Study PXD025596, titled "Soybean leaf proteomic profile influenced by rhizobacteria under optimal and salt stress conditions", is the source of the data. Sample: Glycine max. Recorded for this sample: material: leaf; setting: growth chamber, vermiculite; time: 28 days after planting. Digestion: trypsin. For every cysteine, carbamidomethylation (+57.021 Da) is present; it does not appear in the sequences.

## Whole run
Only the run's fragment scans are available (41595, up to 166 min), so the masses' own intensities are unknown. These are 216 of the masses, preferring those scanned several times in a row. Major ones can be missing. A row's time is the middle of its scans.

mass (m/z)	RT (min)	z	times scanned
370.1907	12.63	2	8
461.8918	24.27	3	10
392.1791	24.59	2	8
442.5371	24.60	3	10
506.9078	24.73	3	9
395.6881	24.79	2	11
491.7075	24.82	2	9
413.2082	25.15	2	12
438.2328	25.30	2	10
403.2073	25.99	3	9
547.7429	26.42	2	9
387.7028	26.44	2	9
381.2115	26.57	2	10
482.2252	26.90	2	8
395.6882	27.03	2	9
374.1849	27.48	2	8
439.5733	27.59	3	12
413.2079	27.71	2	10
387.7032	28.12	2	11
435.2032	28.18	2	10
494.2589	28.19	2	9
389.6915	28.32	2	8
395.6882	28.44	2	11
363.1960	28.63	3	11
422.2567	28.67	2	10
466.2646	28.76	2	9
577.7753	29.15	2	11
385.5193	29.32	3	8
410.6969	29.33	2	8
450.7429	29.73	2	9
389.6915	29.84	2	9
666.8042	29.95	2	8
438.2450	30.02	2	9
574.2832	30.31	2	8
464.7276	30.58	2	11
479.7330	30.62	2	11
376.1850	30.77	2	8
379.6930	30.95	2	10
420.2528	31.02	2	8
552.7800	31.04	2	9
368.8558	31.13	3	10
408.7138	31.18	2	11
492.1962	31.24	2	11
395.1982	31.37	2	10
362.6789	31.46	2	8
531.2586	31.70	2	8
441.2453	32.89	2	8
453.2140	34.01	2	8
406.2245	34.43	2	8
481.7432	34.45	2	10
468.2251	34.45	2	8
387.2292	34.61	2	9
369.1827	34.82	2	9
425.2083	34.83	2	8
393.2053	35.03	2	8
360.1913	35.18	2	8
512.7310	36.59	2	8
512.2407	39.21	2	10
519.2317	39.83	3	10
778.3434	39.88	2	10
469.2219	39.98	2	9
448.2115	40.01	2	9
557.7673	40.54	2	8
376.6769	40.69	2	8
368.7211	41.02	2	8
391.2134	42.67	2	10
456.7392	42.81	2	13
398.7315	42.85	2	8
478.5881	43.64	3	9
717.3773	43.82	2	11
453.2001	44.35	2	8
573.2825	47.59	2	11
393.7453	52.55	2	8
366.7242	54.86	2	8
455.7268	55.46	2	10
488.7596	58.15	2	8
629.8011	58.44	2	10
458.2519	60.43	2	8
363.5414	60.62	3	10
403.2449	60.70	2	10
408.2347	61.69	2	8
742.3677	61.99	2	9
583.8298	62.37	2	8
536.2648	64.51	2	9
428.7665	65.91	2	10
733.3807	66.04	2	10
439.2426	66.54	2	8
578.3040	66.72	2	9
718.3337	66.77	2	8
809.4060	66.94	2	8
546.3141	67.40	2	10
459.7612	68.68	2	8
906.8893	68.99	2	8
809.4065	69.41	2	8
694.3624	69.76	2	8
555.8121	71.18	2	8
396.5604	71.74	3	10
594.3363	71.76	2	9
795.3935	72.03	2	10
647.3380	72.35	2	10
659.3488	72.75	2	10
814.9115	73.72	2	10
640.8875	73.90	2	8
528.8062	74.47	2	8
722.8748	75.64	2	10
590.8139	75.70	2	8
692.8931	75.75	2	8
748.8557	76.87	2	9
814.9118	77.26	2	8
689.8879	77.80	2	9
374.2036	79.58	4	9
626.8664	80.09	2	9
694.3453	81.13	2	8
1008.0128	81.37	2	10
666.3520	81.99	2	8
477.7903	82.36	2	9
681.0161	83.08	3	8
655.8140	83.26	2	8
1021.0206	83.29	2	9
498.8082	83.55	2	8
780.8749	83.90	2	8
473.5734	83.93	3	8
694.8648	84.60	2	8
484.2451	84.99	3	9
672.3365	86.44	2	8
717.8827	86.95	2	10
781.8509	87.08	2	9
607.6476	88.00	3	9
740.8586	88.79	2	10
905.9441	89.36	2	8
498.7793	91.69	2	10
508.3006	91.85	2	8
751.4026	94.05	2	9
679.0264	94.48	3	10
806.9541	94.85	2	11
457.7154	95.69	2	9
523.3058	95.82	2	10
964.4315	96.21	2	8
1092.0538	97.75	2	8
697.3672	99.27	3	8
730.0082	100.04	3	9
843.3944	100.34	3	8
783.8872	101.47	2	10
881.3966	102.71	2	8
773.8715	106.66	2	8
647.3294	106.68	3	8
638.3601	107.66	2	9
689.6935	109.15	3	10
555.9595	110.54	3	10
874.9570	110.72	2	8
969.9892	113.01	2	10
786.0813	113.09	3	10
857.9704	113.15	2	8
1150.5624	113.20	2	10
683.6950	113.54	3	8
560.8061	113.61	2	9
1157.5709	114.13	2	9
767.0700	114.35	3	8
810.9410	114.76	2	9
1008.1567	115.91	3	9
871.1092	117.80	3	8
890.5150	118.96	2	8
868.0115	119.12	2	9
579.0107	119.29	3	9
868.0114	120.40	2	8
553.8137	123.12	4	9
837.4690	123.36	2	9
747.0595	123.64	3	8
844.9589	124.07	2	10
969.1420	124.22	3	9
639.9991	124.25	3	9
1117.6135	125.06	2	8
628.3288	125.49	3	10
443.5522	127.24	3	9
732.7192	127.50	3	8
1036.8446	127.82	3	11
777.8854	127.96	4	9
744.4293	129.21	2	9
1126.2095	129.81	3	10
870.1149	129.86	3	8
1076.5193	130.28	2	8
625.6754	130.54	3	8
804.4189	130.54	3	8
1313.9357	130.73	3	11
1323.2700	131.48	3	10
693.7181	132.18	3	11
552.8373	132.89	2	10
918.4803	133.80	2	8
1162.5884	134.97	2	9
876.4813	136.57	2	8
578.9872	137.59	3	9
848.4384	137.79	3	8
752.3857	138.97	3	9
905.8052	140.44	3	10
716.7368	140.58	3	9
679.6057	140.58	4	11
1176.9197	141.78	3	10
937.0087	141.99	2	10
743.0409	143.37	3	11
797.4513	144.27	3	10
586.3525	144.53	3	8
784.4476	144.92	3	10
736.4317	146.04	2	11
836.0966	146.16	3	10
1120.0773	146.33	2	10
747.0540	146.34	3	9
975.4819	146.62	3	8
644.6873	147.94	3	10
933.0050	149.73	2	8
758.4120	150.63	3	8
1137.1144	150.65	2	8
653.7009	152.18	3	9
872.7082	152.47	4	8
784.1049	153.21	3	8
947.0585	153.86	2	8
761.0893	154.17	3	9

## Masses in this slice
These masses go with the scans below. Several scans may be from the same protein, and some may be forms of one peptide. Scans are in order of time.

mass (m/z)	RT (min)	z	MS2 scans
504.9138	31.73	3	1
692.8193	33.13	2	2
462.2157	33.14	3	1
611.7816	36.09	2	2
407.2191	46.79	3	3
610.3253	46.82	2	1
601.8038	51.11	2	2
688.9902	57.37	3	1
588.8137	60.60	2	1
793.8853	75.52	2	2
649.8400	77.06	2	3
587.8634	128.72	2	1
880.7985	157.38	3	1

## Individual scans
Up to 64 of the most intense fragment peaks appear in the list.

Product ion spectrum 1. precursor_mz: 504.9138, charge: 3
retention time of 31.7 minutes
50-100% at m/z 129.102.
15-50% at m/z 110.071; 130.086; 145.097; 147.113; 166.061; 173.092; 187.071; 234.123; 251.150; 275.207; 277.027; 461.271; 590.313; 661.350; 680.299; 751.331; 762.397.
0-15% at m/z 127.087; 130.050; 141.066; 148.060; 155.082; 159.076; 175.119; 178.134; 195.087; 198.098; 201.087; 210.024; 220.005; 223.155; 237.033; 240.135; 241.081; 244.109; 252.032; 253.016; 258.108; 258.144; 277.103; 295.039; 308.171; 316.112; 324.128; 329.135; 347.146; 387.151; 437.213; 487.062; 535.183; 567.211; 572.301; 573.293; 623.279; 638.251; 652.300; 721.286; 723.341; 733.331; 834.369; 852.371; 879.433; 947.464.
Putative peptide: IHGEEGGATAEGEKK
Match confidence: firm, 99%
Interpreted peaks:
| m/z | ion |
|---|---|
| 110.071 | immonium H |
| 129.102 | y1-H2O |
| 130.086 | y1-NH3 |
| 145.097 | internal AT-CO |
| 147.113 | y1 |
| 155.082 | internal AT-H2O |
| 159.076 | internal GE-CO |
| 173.092 | internal AT |
| 187.071 | internal GE |
| 195.087 | internal HG |
| 201.087 | internal AE |
| 223.155 | a2 |
| 240.135 | internal EK-H2O |
| 251.150 | b2 |
| 258.108 | internal AEG |
| 258.144 | internal EK |
| 275.207 | y2 |
| 308.171 | b3 |
| 316.112 | internal GEE |
| 324.128 | internal HGE |
| 387.151 | internal AEGE |
| 437.213 | b4 |
| 461.271 | y4 |
| 572.301 | y5-H2O |
| 590.313 | y5 |
| 623.279 | b6 |
| 652.300 | a7 |
| 661.350 | y6 |
| 680.299 | b7 |
| 723.341 | a8 |
| 733.331 | b8-H2O |
| 751.331 | b8 |
| 762.397 | y7 |
| 834.369 | b9-H2O |

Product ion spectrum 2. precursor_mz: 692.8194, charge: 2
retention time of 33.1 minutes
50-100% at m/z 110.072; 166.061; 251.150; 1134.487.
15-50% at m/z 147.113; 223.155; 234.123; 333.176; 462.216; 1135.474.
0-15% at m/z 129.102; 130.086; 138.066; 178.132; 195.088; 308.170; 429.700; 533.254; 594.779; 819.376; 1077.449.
Against scan 1, this peptide measures about 128.10 Da lighter. The peaks in common include that scan's b2, b3 and y1. Moved by the same mass: that scan's y4 to 333.176 (y3 here), y5 to 462.216 (y4 here), y6 to 533.254 (y5 here).
Putative peptide: IHGEEGGATAEGEK
Match confidence: firm, 99%
Interpreted peaks:
| m/z | ion |
|---|---|
| 110.072 | immonium H |
| 129.102 | y1-H2O |
| 130.086 | y1-NH3 |
| 147.113 | y1 |
| 195.088 | internal HG |
| 223.155 | a2 |
| 251.150 | b2 |
| 308.170 | b3 |
| 333.176 | y3 |
| 462.216 | y4 |
| 533.254 | y5 |
| 819.376 | y9 |
| 1077.449 | y11 |
| 1134.487 | y12 |

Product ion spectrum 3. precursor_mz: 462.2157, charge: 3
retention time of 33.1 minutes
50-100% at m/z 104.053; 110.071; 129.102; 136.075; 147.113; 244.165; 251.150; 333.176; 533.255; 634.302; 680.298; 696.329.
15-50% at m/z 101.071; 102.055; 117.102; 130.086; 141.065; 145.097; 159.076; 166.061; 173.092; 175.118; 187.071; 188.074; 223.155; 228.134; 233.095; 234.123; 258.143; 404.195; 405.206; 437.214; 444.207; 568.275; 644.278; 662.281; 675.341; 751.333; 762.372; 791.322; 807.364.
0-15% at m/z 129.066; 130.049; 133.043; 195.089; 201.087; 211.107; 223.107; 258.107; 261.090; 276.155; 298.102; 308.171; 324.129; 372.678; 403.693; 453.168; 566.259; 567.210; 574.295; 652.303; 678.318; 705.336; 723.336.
The same neutral mass as scan 2, at another charge and at about the same time. The peaks in common include scan 2's b2, b3, y1, y3 and y5.
Putative peptide: IHGEEGGATAEGEK
Match confidence: firm, 99%
Interpreted peaks:
| m/z | ion |
|---|---|
| 101.071 | internal GA-CO |
| 102.055 | immonium E |
| 110.071 | immonium H |
| 129.066 | internal GA |
| 129.102 | y1-H2O |
| 130.086 | y1-NH3 |
| 145.097 | internal AT-CO |
| 147.113 | y1 |
| 159.076 | internal GE-CO |
| 173.092 | internal AT |
| 187.071 | internal GE |
| 195.089 | internal HG |
| 201.087 | internal AE |
| 223.155 | a2 |
| 251.150 | b2 |
| 258.107 | internal AEG |
| 258.143 | y2-H2O |
| 276.155 | y2 |
| 308.171 | b3 |
| 324.129 | internal HGE |
| 333.176 | y3 |
| 372.678 | y8-H2O^2+ |
| 437.214 | b4 |
| 444.207 | y4-H2O |
| 533.255 | y5 |
| 566.259 | b5 |
| 634.302 | y6 |
| 652.303 | a7 |
| 662.281 | b7-H2O |
| 680.298 | b7 |
| 705.336 | y7 |
| 723.336 | a8 |
| 751.333 | b8 |

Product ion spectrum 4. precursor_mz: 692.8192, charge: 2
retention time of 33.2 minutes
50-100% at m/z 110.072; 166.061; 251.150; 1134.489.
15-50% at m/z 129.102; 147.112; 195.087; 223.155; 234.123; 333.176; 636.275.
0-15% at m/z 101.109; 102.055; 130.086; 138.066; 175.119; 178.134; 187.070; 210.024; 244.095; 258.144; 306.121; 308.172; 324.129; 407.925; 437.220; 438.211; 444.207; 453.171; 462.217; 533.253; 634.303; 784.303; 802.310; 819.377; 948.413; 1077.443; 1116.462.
The same precursor as scan 2 and at about the same time. The peaks in common include that scan's b2, b3, y1, y3, y4, y5, y9 and y12.
Putative peptide: IHGEEGGATAEGEK
Match confidence: firm, 99%
Interpreted peaks:
| m/z | ion |
|---|---|
| 102.055 | immonium E |
| 110.072 | immonium H |
| 129.102 | y1-H2O |
| 130.086 | y1-NH3 |
| 147.112 | y1 |
| 187.070 | internal GE |
| 195.087 | internal HG |
| 223.155 | a2 |
| 244.095 | internal EGG |
| 251.150 | b2 |
| 258.144 | y2-H2O |
| 306.121 | internal HGE-H2O |
| 308.172 | b3 |
| 324.129 | internal HGE |
| 333.176 | y3 |
| 437.220 | b4 |
| 444.207 | y4-H2O |
| 453.171 | internal HGEE |
| 462.217 | y4 |
| 533.253 | y5 |
| 634.303 | y6 |
| 636.275 | y13^2+ |
| 819.377 | y9 |
| 948.413 | y10 |
| 1116.462 | y12-H2O |
| 1134.489 | y12 |

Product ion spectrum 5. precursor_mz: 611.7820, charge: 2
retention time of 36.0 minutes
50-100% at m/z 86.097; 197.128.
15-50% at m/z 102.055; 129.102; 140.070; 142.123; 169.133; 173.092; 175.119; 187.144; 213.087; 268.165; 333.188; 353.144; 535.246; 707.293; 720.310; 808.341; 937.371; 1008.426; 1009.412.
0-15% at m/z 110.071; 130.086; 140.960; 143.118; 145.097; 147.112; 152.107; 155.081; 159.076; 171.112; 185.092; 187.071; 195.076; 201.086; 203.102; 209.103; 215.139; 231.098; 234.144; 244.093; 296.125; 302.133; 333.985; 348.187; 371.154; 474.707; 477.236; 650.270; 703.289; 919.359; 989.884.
Putative peptide: LTAETGDSDSAR
Match confidence: firm, 99%
Interpreted peaks:
| m/z | ion |
|---|---|
| 86.097 | immonium L/I |
| 102.055 | immonium E |
| 145.097 | internal TA-CO |
| 155.081 | internal TA-H2O |
| 159.076 | internal TG |
| 173.092 | internal TA |
| 175.119 | y1 |
| 187.144 | a2 |
| 197.128 | b2-H2O |
| 201.086 | internal AE |
| 203.102 | internal ET-CO |
| 213.087 | internal ET-H2O |
| 215.139 | b2 |
| 231.098 | internal ET |
| 268.165 | b3-H2O |
| 302.133 | internal TAE |
| 333.188 | y3 |
| 535.246 | y5 |
| 650.270 | y6 |
| 707.293 | y7 |
| 808.341 | y8 |
| 1008.426 | y10 |

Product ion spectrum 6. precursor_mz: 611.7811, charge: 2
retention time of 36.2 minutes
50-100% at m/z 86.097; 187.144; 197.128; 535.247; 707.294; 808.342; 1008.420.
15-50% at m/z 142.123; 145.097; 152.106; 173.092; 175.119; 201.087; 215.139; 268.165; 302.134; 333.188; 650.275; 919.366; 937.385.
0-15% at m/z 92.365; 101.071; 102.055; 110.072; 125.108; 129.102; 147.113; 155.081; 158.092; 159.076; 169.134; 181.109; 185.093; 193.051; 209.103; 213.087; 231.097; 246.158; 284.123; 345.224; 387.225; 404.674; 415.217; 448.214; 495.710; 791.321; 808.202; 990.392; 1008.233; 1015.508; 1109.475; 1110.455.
The same precursor as scan 5 and at about the same time. Recurring here: that scan's b2, y1, y3, y5, y6, y7, y8 and y10.
Putative peptide: LTAETGDSDSAR
Match confidence: firm, 99%
Interpreted peaks:
| m/z | ion |
|---|---|
| 86.097 | immonium L/I |
| 102.055 | immonium E |
| 145.097 | internal TA-CO |
| 155.081 | internal TA-H2O |
| 158.092 | y1-NH3 |
| 159.076 | internal TG |
| 173.092 | internal TA |
| 175.119 | y1 |
| 187.144 | a2 |
| 197.128 | b2-H2O |
| 201.087 | internal AE |
| 213.087 | internal ET-H2O |
| 215.139 | b2 |
| 231.097 | internal ET |
| 246.158 | y2 |
| 268.165 | b3-H2O |
| 284.123 | internal TAE-H2O |
| 302.134 | internal TAE |
| 333.188 | y3 |
| 387.225 | a4 |
| 404.674 | y8^2+ |
| 415.217 | b4 |
| 448.214 | y4 |
| 495.710 | y10-H2O^2+ |
| 535.247 | y5 |
| 650.275 | y6 |
| 707.294 | y7 |
| 791.321 | y8-NH3 |
| 808.342 | y8 |
| 919.366 | y9-H2O |
| 937.385 | y9 |
| 1008.420 | y10 |
| 1109.475 | y11 |

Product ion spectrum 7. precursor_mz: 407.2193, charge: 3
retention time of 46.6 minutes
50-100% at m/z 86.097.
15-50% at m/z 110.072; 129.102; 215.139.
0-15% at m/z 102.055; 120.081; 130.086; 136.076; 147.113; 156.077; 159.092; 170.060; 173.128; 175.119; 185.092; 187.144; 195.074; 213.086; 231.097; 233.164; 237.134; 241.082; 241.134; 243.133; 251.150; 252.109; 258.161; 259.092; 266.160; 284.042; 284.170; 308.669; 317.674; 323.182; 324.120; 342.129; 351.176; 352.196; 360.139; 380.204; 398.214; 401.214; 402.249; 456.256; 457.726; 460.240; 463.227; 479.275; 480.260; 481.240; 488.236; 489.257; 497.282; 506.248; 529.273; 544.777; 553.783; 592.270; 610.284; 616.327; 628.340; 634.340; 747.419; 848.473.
Putative peptide: IEETLHVGGHK
Match confidence: firm, 99%
Interpreted peaks:
| m/z | ion |
|---|---|
| 86.097 | immonium L/I |
| 102.055 | immonium E |
| 110.072 | immonium H |
| 129.102 | y1-H2O |
| 130.086 | y1-NH3 |
| 147.113 | y1 |
| 213.086 | internal ET-H2O |
| 215.139 | a2 |
| 231.097 | internal ET |
| 237.134 | internal HV |
| 241.082 | internal EE-H2O |
| 243.133 | b2 |
| 251.150 | internal LH |
| 252.109 | internal GGH |
| 259.092 | internal EE |
| 266.160 | y2-H2O |
| 284.170 | y2 |
| 317.674 | y6^2+ |
| 323.182 | y3-H2O |
| 342.129 | internal EET-H2O |
| 351.176 | internal HVGG |
| 352.196 | internal TLH |
| 360.139 | internal EET |
| 380.204 | y4-H2O |
| 398.214 | y4 |
| 401.214 | prec-H2O^3+ |
| 480.260 | y5-NH3 |
| 481.240 | internal ETLH |
| 489.257 | y9^2+ |
| 497.282 | y5 |
| 544.777 | y10-H2O^2+ |
| 553.783 | y10^2+ |
| 634.340 | y6 |
| 747.419 | y7 |
| 848.473 | y8 |

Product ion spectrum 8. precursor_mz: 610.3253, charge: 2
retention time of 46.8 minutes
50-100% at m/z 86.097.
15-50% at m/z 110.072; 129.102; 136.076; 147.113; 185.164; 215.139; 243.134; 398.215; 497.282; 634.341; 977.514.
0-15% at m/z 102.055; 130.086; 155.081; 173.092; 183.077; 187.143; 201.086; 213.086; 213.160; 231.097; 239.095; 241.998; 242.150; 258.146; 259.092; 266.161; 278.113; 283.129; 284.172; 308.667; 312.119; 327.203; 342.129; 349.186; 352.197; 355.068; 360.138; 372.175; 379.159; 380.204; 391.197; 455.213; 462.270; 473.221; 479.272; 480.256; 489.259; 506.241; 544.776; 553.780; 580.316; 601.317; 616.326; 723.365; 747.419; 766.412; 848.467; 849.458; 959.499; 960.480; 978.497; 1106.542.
Same neutral mass as scan 7, in a different charge state and at about the same time. The peaks in common include that scan's y2, y4, y5, y6, y7, y8, y9^2+ and y10^2+.
Putative peptide: IEETLHVGGHK
Match confidence: firm, 99%
Interpreted peaks:
| m/z | ion |
|---|---|
| 86.097 | immonium L/I |
| 102.055 | immonium E |
| 110.072 | immonium H |
| 129.102 | y1-H2O |
| 130.086 | y1-NH3 |
| 147.113 | y1 |
| 213.086 | internal ET-H2O |
| 215.139 | a2 |
| 231.097 | internal ET |
| 243.134 | b2 |
| 259.092 | internal EE |
| 266.161 | y2-H2O |
| 284.172 | y2 |
| 342.129 | internal EET-H2O |
| 352.197 | internal TLH |
| 360.138 | internal EET |
| 372.175 | b3 |
| 380.204 | y4-H2O |
| 398.215 | y4 |
| 455.213 | b4-H2O |
| 473.221 | b4 |
| 480.256 | y5-NH3 |
| 489.259 | y9^2+ |
| 497.282 | y5 |
| 544.776 | y10-H2O^2+ |
| 553.780 | y10^2+ |
| 601.317 | prec-H2O^2+ |
| 634.341 | y6 |
| 723.365 | b6 |
| 747.419 | y7 |
| 848.467 | y8 |
| 959.499 | y9-H2O |
| 960.480 | y9-NH3 |
| 977.514 | y9 |
| 1106.542 | y10 |

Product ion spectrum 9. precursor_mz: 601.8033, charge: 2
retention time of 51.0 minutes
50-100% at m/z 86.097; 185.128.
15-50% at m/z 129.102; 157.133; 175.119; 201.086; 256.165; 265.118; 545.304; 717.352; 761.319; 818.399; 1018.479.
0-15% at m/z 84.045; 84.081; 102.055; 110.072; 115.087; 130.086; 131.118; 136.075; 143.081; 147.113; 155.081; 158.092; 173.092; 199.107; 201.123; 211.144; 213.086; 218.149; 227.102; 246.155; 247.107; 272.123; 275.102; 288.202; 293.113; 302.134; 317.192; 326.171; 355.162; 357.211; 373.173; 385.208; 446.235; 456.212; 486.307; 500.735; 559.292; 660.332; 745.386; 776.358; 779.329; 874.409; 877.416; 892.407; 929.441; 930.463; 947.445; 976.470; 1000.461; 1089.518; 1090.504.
Putative peptide: LAAETGDVEAAR
Match confidence: firm, 99%
Interpreted peaks:
| m/z | ion |
|---|---|
| 84.045 | immonium E-H2O |
| 86.097 | immonium L/I |
| 102.055 | immonium E |
| 115.087 | internal AA-CO |
| 143.081 | internal AA |
| 157.133 | a2 |
| 158.092 | y1-NH3 |
| 173.092 | internal AE-CO |
| 175.119 | y1 |
| 185.128 | b2 |
| 201.086 | internal AE |
| 246.155 | y2 |
| 256.165 | b3 |
| 272.123 | internal AAE |
| 302.134 | internal AET |
| 317.192 | y3 |
| 357.211 | a4 |
| 373.173 | internal AAET |
| 385.208 | b4 |
| 446.235 | y4 |
| 500.735 | y10-H2O^2+ |
| 545.304 | y5 |
| 660.332 | y6 |
| 717.352 | y7 |
| 818.399 | y8 |
| 947.445 | y9 |
| 1000.461 | y10-H2O |
| 1018.479 | y10 |
| 1089.518 | y11 |

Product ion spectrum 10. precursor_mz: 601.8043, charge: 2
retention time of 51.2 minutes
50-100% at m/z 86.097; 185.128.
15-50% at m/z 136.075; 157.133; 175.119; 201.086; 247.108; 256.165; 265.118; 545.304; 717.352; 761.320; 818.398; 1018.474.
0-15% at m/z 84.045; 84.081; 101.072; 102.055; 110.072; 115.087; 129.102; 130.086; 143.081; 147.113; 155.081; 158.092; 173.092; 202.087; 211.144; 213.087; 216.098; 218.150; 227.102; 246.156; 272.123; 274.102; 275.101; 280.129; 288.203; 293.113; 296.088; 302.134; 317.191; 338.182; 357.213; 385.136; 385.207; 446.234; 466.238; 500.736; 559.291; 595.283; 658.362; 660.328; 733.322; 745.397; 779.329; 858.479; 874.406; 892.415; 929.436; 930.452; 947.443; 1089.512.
Same precursor as scan 9 and at about the same time. The peaks in common include scan 9's y4, y5, y6, y7, y8, y9, y10 and y11.
Putative peptide: LAAETGDVEAAR
Match confidence: firm, 99%
Interpreted peaks:
| m/z | ion |
|---|---|
| 84.045 | immonium E-H2O |
| 86.097 | immonium L/I |
| 102.055 | immonium E |
| 115.087 | internal AA-CO |
| 143.081 | internal AA |
| 157.133 | a2 |
| 158.092 | y1-NH3 |
| 173.092 | internal AE-CO |
| 175.119 | y1 |
| 185.128 | b2 |
| 201.086 | internal AE |
| 246.156 | y2 |
| 256.165 | b3 |
| 272.123 | internal AAE |
| 274.102 | internal TGD |
| 302.134 | internal AET |
| 317.191 | y3 |
| 357.213 | a4 |
| 385.207 | b4 |
| 446.234 | y4 |
| 500.736 | y10-H2O^2+ |
| 545.304 | y5 |
| 660.328 | y6 |
| 717.352 | y7 |
| 818.398 | y8 |
| 929.436 | y9-H2O |
| 947.443 | y9 |
| 1018.474 | y10 |
| 1089.512 | y11 |

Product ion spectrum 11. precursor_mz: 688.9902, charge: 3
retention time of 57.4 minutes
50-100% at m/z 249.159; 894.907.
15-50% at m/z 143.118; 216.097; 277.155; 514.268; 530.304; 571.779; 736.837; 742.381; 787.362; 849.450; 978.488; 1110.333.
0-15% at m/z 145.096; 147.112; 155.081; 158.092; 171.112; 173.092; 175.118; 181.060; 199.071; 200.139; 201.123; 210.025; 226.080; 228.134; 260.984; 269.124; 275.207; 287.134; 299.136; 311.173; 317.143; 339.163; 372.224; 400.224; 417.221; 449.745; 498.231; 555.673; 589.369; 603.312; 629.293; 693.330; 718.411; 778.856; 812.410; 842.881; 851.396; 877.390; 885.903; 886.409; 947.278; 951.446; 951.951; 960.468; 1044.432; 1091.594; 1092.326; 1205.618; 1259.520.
Putative peptide: YISQTSQDDERPDLGNAR
Match confidence: firm, 99%
Interpreted peaks:
| m/z | ion |
|---|---|
| 143.118 | internal LG-CO |
| 158.092 | y1-NH3 |
| 171.112 | internal LG |
| 175.118 | y1 |
| 201.123 | internal IS |
| 216.097 | internal SQ |
| 249.159 | a2 |
| 277.155 | b2 |
| 299.136 | internal SQT-H2O |
| 317.143 | internal SQT |
| 417.221 | y4 |
| 449.745 | y8^2+ |
| 498.231 | internal DERP |
| 514.268 | y9^2+ |
| 530.304 | y5 |
| 571.779 | y10^2+ |
| 629.293 | y11^2+ |
| 736.837 | y13^2+ |
| 742.381 | y7 |
| 778.856 | y14-NH3^2+ |
| 787.362 | y14^2+ |
| 842.881 | y15-NH3^2+ |
| 851.396 | y15^2+ |
| 885.903 | y16-H2O^2+ |
| 894.907 | y16^2+ |
| 951.446 | y17^2+ |
| 951.951 | y17^2+ isotope |
Further peaks fit a co-eluting peptide: ATNLEMESNLKK [z=2] - y1 147.112, b2 173.092, y2 275.207, b3 287.134, y5 589.369, y6 718.411, y7 849.450, y8 978.488, y10 1205.618

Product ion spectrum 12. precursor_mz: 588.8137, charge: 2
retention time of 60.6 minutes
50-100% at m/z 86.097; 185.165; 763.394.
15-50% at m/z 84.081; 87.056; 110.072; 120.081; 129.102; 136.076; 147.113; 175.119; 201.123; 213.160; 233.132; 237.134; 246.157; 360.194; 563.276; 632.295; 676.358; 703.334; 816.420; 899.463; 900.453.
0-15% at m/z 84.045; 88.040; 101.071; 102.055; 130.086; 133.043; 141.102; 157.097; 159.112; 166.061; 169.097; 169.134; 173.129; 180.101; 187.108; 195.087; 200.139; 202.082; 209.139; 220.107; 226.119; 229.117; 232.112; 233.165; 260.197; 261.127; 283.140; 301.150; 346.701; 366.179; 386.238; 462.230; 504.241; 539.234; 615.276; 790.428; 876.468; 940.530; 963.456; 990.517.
Putative peptide: VSNISLTGTER
Match confidence: firm, 99%
Interpreted peaks:
| m/z | ion |
|---|---|
| 84.045 | immonium E-H2O |
| 86.097 | immonium L/I |
| 87.056 | immonium N |
| 102.055 | immonium E |
| 159.112 | a2 |
| 169.097 | b2-H2O |
| 175.119 | y1 |
| 187.108 | b2 |
| 283.140 | b3-H2O |
| 301.150 | b3 |
| 462.230 | y4 |
| 563.276 | y5 |
| 676.358 | y6 |
| 763.394 | y7 |
| 876.468 | y8 |
| 990.517 | y9 |
Further peaks fit a co-eluting peptide: VIM(+15.99)LAQEEAR [z=2] - b2 213.160, y2 246.157, b3 360.194, y4 504.241, y5 632.295, y6 703.334, y7 816.420, y8 963.456

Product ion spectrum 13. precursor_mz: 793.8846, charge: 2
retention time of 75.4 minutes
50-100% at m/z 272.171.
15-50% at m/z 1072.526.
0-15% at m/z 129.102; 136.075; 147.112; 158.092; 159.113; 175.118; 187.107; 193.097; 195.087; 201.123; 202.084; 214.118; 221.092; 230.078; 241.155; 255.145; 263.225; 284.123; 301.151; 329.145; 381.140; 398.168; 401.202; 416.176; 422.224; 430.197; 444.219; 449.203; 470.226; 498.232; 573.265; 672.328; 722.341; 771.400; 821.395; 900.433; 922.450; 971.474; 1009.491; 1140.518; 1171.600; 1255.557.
Putative peptide: SVNDVTAEVVEGDPR
Match confidence: firm, 99%
Interpreted peaks:
| m/z | ion |
|---|---|
| 158.092 | y1-NH3 |
| 159.113 | a2 |
| 175.118 | y1 |
| 187.107 | b2 |
| 201.123 | internal VT |
| 202.084 | internal ND-CO |
| 214.118 | internal VN |
| 230.078 | internal ND |
| 255.145 | y2-NH3 |
| 272.171 | y2 |
| 284.123 | b3-NH3 |
| 301.151 | b3 |
| 329.145 | internal VND |
| 398.168 | b4-H2O |
| 401.202 | internal VTAE |
| 416.176 | b4 |
| 444.219 | y4 |
| 573.265 | y5 |
| 672.328 | y6 |
| 771.400 | y7 |
| 900.433 | y8 |
| 971.474 | y9 |
| 1072.526 | y10 |
| 1171.600 | y11 |
Further peaks fit a co-eluting peptide: GYIDMSTVNADTSSK [z=2] - y1 147.112, b2 221.092, y4 422.224, b4 449.203, y8 821.395, y9 922.450, y11 1140.518

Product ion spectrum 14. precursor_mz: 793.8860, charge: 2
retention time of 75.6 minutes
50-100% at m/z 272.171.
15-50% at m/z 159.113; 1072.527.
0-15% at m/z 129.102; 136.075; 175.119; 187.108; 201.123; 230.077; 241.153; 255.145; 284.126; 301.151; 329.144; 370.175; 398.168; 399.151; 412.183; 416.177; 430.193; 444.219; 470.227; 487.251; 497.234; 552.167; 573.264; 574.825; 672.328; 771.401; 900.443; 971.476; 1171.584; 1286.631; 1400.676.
The same precursor as scan 13 and at about the same time. Recurring here: that scan's y4, y5, y6, y7, y8, y9, y10 and y11.
Putative peptide: SVNDVTAEVVEGDPR
Match confidence: firm, 99%
Interpreted peaks:
| m/z | ion |
|---|---|
| 159.113 | a2 |
| 175.119 | y1 |
| 187.108 | b2 |
| 201.123 | internal VT |
| 230.077 | internal ND |
| 255.145 | y2-NH3 |
| 272.171 | y2 |
| 284.126 | b3-NH3 |
| 301.151 | b3 |
| 329.144 | internal VND |
| 370.175 | y3-NH3 |
| 398.168 | b4-H2O |
| 399.151 | b4-NH3 |
| 416.177 | b4 |
| 430.193 | internal NDVT |
| 444.219 | y4 |
| 497.234 | b5-H2O |
| 573.264 | y5 |
| 672.328 | y6 |
| 771.401 | y7 |
| 900.443 | y8 |
| 971.476 | y9 |
| 1072.527 | y10 |
| 1171.584 | y11 |
| 1286.631 | y12 |
| 1400.676 | y13 |

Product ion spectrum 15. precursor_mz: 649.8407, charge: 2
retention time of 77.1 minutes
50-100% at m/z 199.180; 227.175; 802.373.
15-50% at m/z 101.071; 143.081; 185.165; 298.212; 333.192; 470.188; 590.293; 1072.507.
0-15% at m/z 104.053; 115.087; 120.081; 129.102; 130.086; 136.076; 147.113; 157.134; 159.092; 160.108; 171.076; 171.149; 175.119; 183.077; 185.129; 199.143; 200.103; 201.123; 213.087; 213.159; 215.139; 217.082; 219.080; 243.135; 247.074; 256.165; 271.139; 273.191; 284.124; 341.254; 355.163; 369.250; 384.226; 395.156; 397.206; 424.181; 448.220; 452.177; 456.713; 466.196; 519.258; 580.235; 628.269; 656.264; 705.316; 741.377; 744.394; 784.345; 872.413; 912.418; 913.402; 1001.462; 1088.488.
Putative peptide: LIAAQPDAADWK
Match confidence: firm, 99%
Interpreted peaks:
| m/z | ion |
|---|---|
| 101.071 | immonium Q |
| 115.087 | internal AA-CO |
| 129.102 | y1-H2O |
| 130.086 | y1-NH3 |
| 143.081 | internal AA |
| 147.113 | y1 |
| 157.134 | internal IA-CO |
| 159.092 | immonium W |
| 185.129 | internal IA |
| 199.180 | a2 |
| 200.103 | internal AQ |
| 213.087 | internal PD |
| 227.175 | b2 |
| 256.165 | internal IAA |
| 271.139 | internal AAQ |
| 284.124 | internal PDA |
| 298.212 | b3 |
| 333.192 | y2 |
| 341.254 | a4 |
| 355.163 | internal PDAA |
| 369.250 | b4 |
| 384.226 | internal IAAQ |
| 448.220 | y3 |
| 456.713 | y8-H2O^2+ |
| 470.188 | internal PDAAD |
| 519.258 | y4 |
| 590.293 | y5 |
| 656.264 | internal PDAADW |
| 705.316 | y6 |
| 802.373 | y7 |
| 912.418 | y8-H2O |
| 913.402 | y8-NH3 |
| 1001.462 | y9 |
| 1072.507 | y10 |

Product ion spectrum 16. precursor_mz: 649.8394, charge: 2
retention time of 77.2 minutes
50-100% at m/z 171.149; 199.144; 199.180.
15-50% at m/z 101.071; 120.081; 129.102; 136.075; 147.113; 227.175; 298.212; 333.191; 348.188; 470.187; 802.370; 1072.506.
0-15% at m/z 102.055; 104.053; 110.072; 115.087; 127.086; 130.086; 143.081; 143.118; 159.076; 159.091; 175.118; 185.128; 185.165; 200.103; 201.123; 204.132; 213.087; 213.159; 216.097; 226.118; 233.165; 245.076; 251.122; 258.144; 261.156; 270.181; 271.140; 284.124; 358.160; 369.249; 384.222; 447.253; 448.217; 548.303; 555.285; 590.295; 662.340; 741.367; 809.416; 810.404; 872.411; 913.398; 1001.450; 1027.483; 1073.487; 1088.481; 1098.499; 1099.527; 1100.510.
Same precursor as scan 15 and at about the same time. The peaks in common include scan 15's b3, b4, y1, y2, y3, y5, y7 and y10.
Putative peptide: LIAAQPDAADWK
Match confidence: firm, 99%
Interpreted peaks:
| m/z | ion |
|---|---|
| 101.071 | immonium Q |
| 129.102 | y1-H2O |
| 130.086 | y1-NH3 |
| 147.113 | y1 |
| 159.091 | immonium W |
| 199.180 | a2 |
| 227.175 | b2 |
| 271.140 | internal AAQ |
| 284.124 | internal PDA |
| 298.212 | b3 |
| 333.191 | y2 |
| 369.249 | b4 |
| 384.222 | internal IAAQ |
| 448.217 | y3 |
| 470.187 | internal PDAAD |
| 590.295 | y5 |
| 802.370 | y7 |
| 913.398 | y8-NH3 |
| 1072.506 | y10 |
Further peaks fit a co-eluting peptide: VVASMFNTVSNK [z=2] - b2 199.144, y2 261.156, b3 270.181, y3 348.188, y4 447.253, y5 548.303, y7 809.416, y9 1027.483

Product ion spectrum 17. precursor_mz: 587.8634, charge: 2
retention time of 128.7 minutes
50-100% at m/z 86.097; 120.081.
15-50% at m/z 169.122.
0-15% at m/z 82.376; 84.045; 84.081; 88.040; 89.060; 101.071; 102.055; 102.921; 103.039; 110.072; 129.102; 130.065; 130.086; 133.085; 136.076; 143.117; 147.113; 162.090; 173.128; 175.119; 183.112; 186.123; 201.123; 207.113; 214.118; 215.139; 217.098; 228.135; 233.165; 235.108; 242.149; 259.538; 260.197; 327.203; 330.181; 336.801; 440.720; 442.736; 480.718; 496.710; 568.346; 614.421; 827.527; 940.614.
Putative peptide: FSINVLQLLK
Match confidence: firm, 99%
Interpreted peaks:
| m/z | ion |
|---|---|
| 84.045 | immonium Q-NH3 |
| 84.081 | immonium K-NH3 |
| 86.097 | immonium L/I |
| 101.071 | immonium Q |
| 120.081 | immonium F |
| 129.102 | y1-H2O |
| 130.086 | y1-NH3 |
| 147.113 | y1 |
| 173.128 | internal SI-CO |
| 183.112 | internal SI-H2O |
| 186.123 | internal NV-CO |
| 201.123 | internal SI |
| 207.113 | a2 |
| 214.118 | internal NV |
| 217.098 | b2-H2O |
| 228.135 | internal IN |
| 235.108 | b2 |
| 242.149 | internal LQ |
| 260.197 | y2 |
| 327.203 | internal INV |
| 330.181 | b3-H2O |
| 614.421 | y5 |
| 827.527 | y7 |
| 940.614 | y8 |

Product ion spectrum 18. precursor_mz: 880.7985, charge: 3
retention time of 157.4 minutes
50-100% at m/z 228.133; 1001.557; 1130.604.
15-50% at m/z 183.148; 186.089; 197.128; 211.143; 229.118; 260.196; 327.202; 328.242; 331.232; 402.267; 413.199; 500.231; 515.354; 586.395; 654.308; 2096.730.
Putative peptide: LNVEESLSPLSDLLETNAEALAALK
Match confidence: good, 90%
Interpreted peaks:
| m/z | ion |
|---|---|
| 183.148 | internal PL-CO |
| 186.089 | internal NA |
| 211.143 | internal PL |
| 228.133 | b2 |
| 229.118 | internal VE |
| 260.196 | y2 |
| 327.202 | b3 |
| 331.232 | y3 |
| 402.267 | y4 |
| 413.199 | internal PLSD |
| 515.354 | y5 |
| 586.395 | y6 |
| 654.308 | b6-H2O |
| 1001.557 | y10 |
| 1130.604 | y11 |

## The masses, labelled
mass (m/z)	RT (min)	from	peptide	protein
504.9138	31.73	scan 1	IHGEEGGATAEGEKK	Uncharacterized protein (C6T0C8)
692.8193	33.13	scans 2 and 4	IHGEEGGATAEGEK	Uncharacterized protein (C6T0C8)
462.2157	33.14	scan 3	IHGEEGGATAEGEK	Uncharacterized protein (C6T0C8)
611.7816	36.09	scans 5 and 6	LTAETGDSDSAR	Uncharacterized protein (I1KRM4)
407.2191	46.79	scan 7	IEETLHVGGHK	Uncharacterized protein (C6T0C8)
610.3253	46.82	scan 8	IEETLHVGGHK	Uncharacterized protein (C6T0C8)
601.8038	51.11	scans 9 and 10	LAAETGDVEAAR	a variant or close relative of Uncharacterized protein (I1KRM4)
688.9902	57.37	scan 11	YISQTSQDDERPDLGNAR	Electron transfer flavoprotein subunit alpha (I1KEH3)
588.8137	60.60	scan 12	VSNISLTGTER	Signal recognition particle subunit SRP68 (A0A0R0IL26)
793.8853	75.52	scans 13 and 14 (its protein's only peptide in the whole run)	SVNDVTAEVVEGDPR	UspA domain-containing protein (I1L7V6) (rests on one peptide)
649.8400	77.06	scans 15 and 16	LIAAQPDAADWK	Uncharacterized protein (I1KRM4)
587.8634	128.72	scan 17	FSINVLQLLK	Signal recognition particle subunit SRP68 (A0A0R0IL26)
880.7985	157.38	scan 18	LNVEESLSPLSDLLETNAEALAALK	Uncharacterized protein (I1KRM4)

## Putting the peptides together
- Scans 1, 2, 3, 4, 7 and 8: 3 peptides of Uncharacterized protein (C6T0C8). These scans cover residues 8-18 and 76-90 of its 113 residues.
- Scans 5, 6, 9, 10, 15, 16 and 18: 4 peptides of Uncharacterized protein (LOC100780000, I1KRM4) or of its close relatives.
- Scans 12 and 17: 2 peptides of Signal recognition particle subunit SRP68 (GLYMA_08G008000, A0A0R0IL26). These scans cover residues 27-36 and 517-527 of its 689 residues.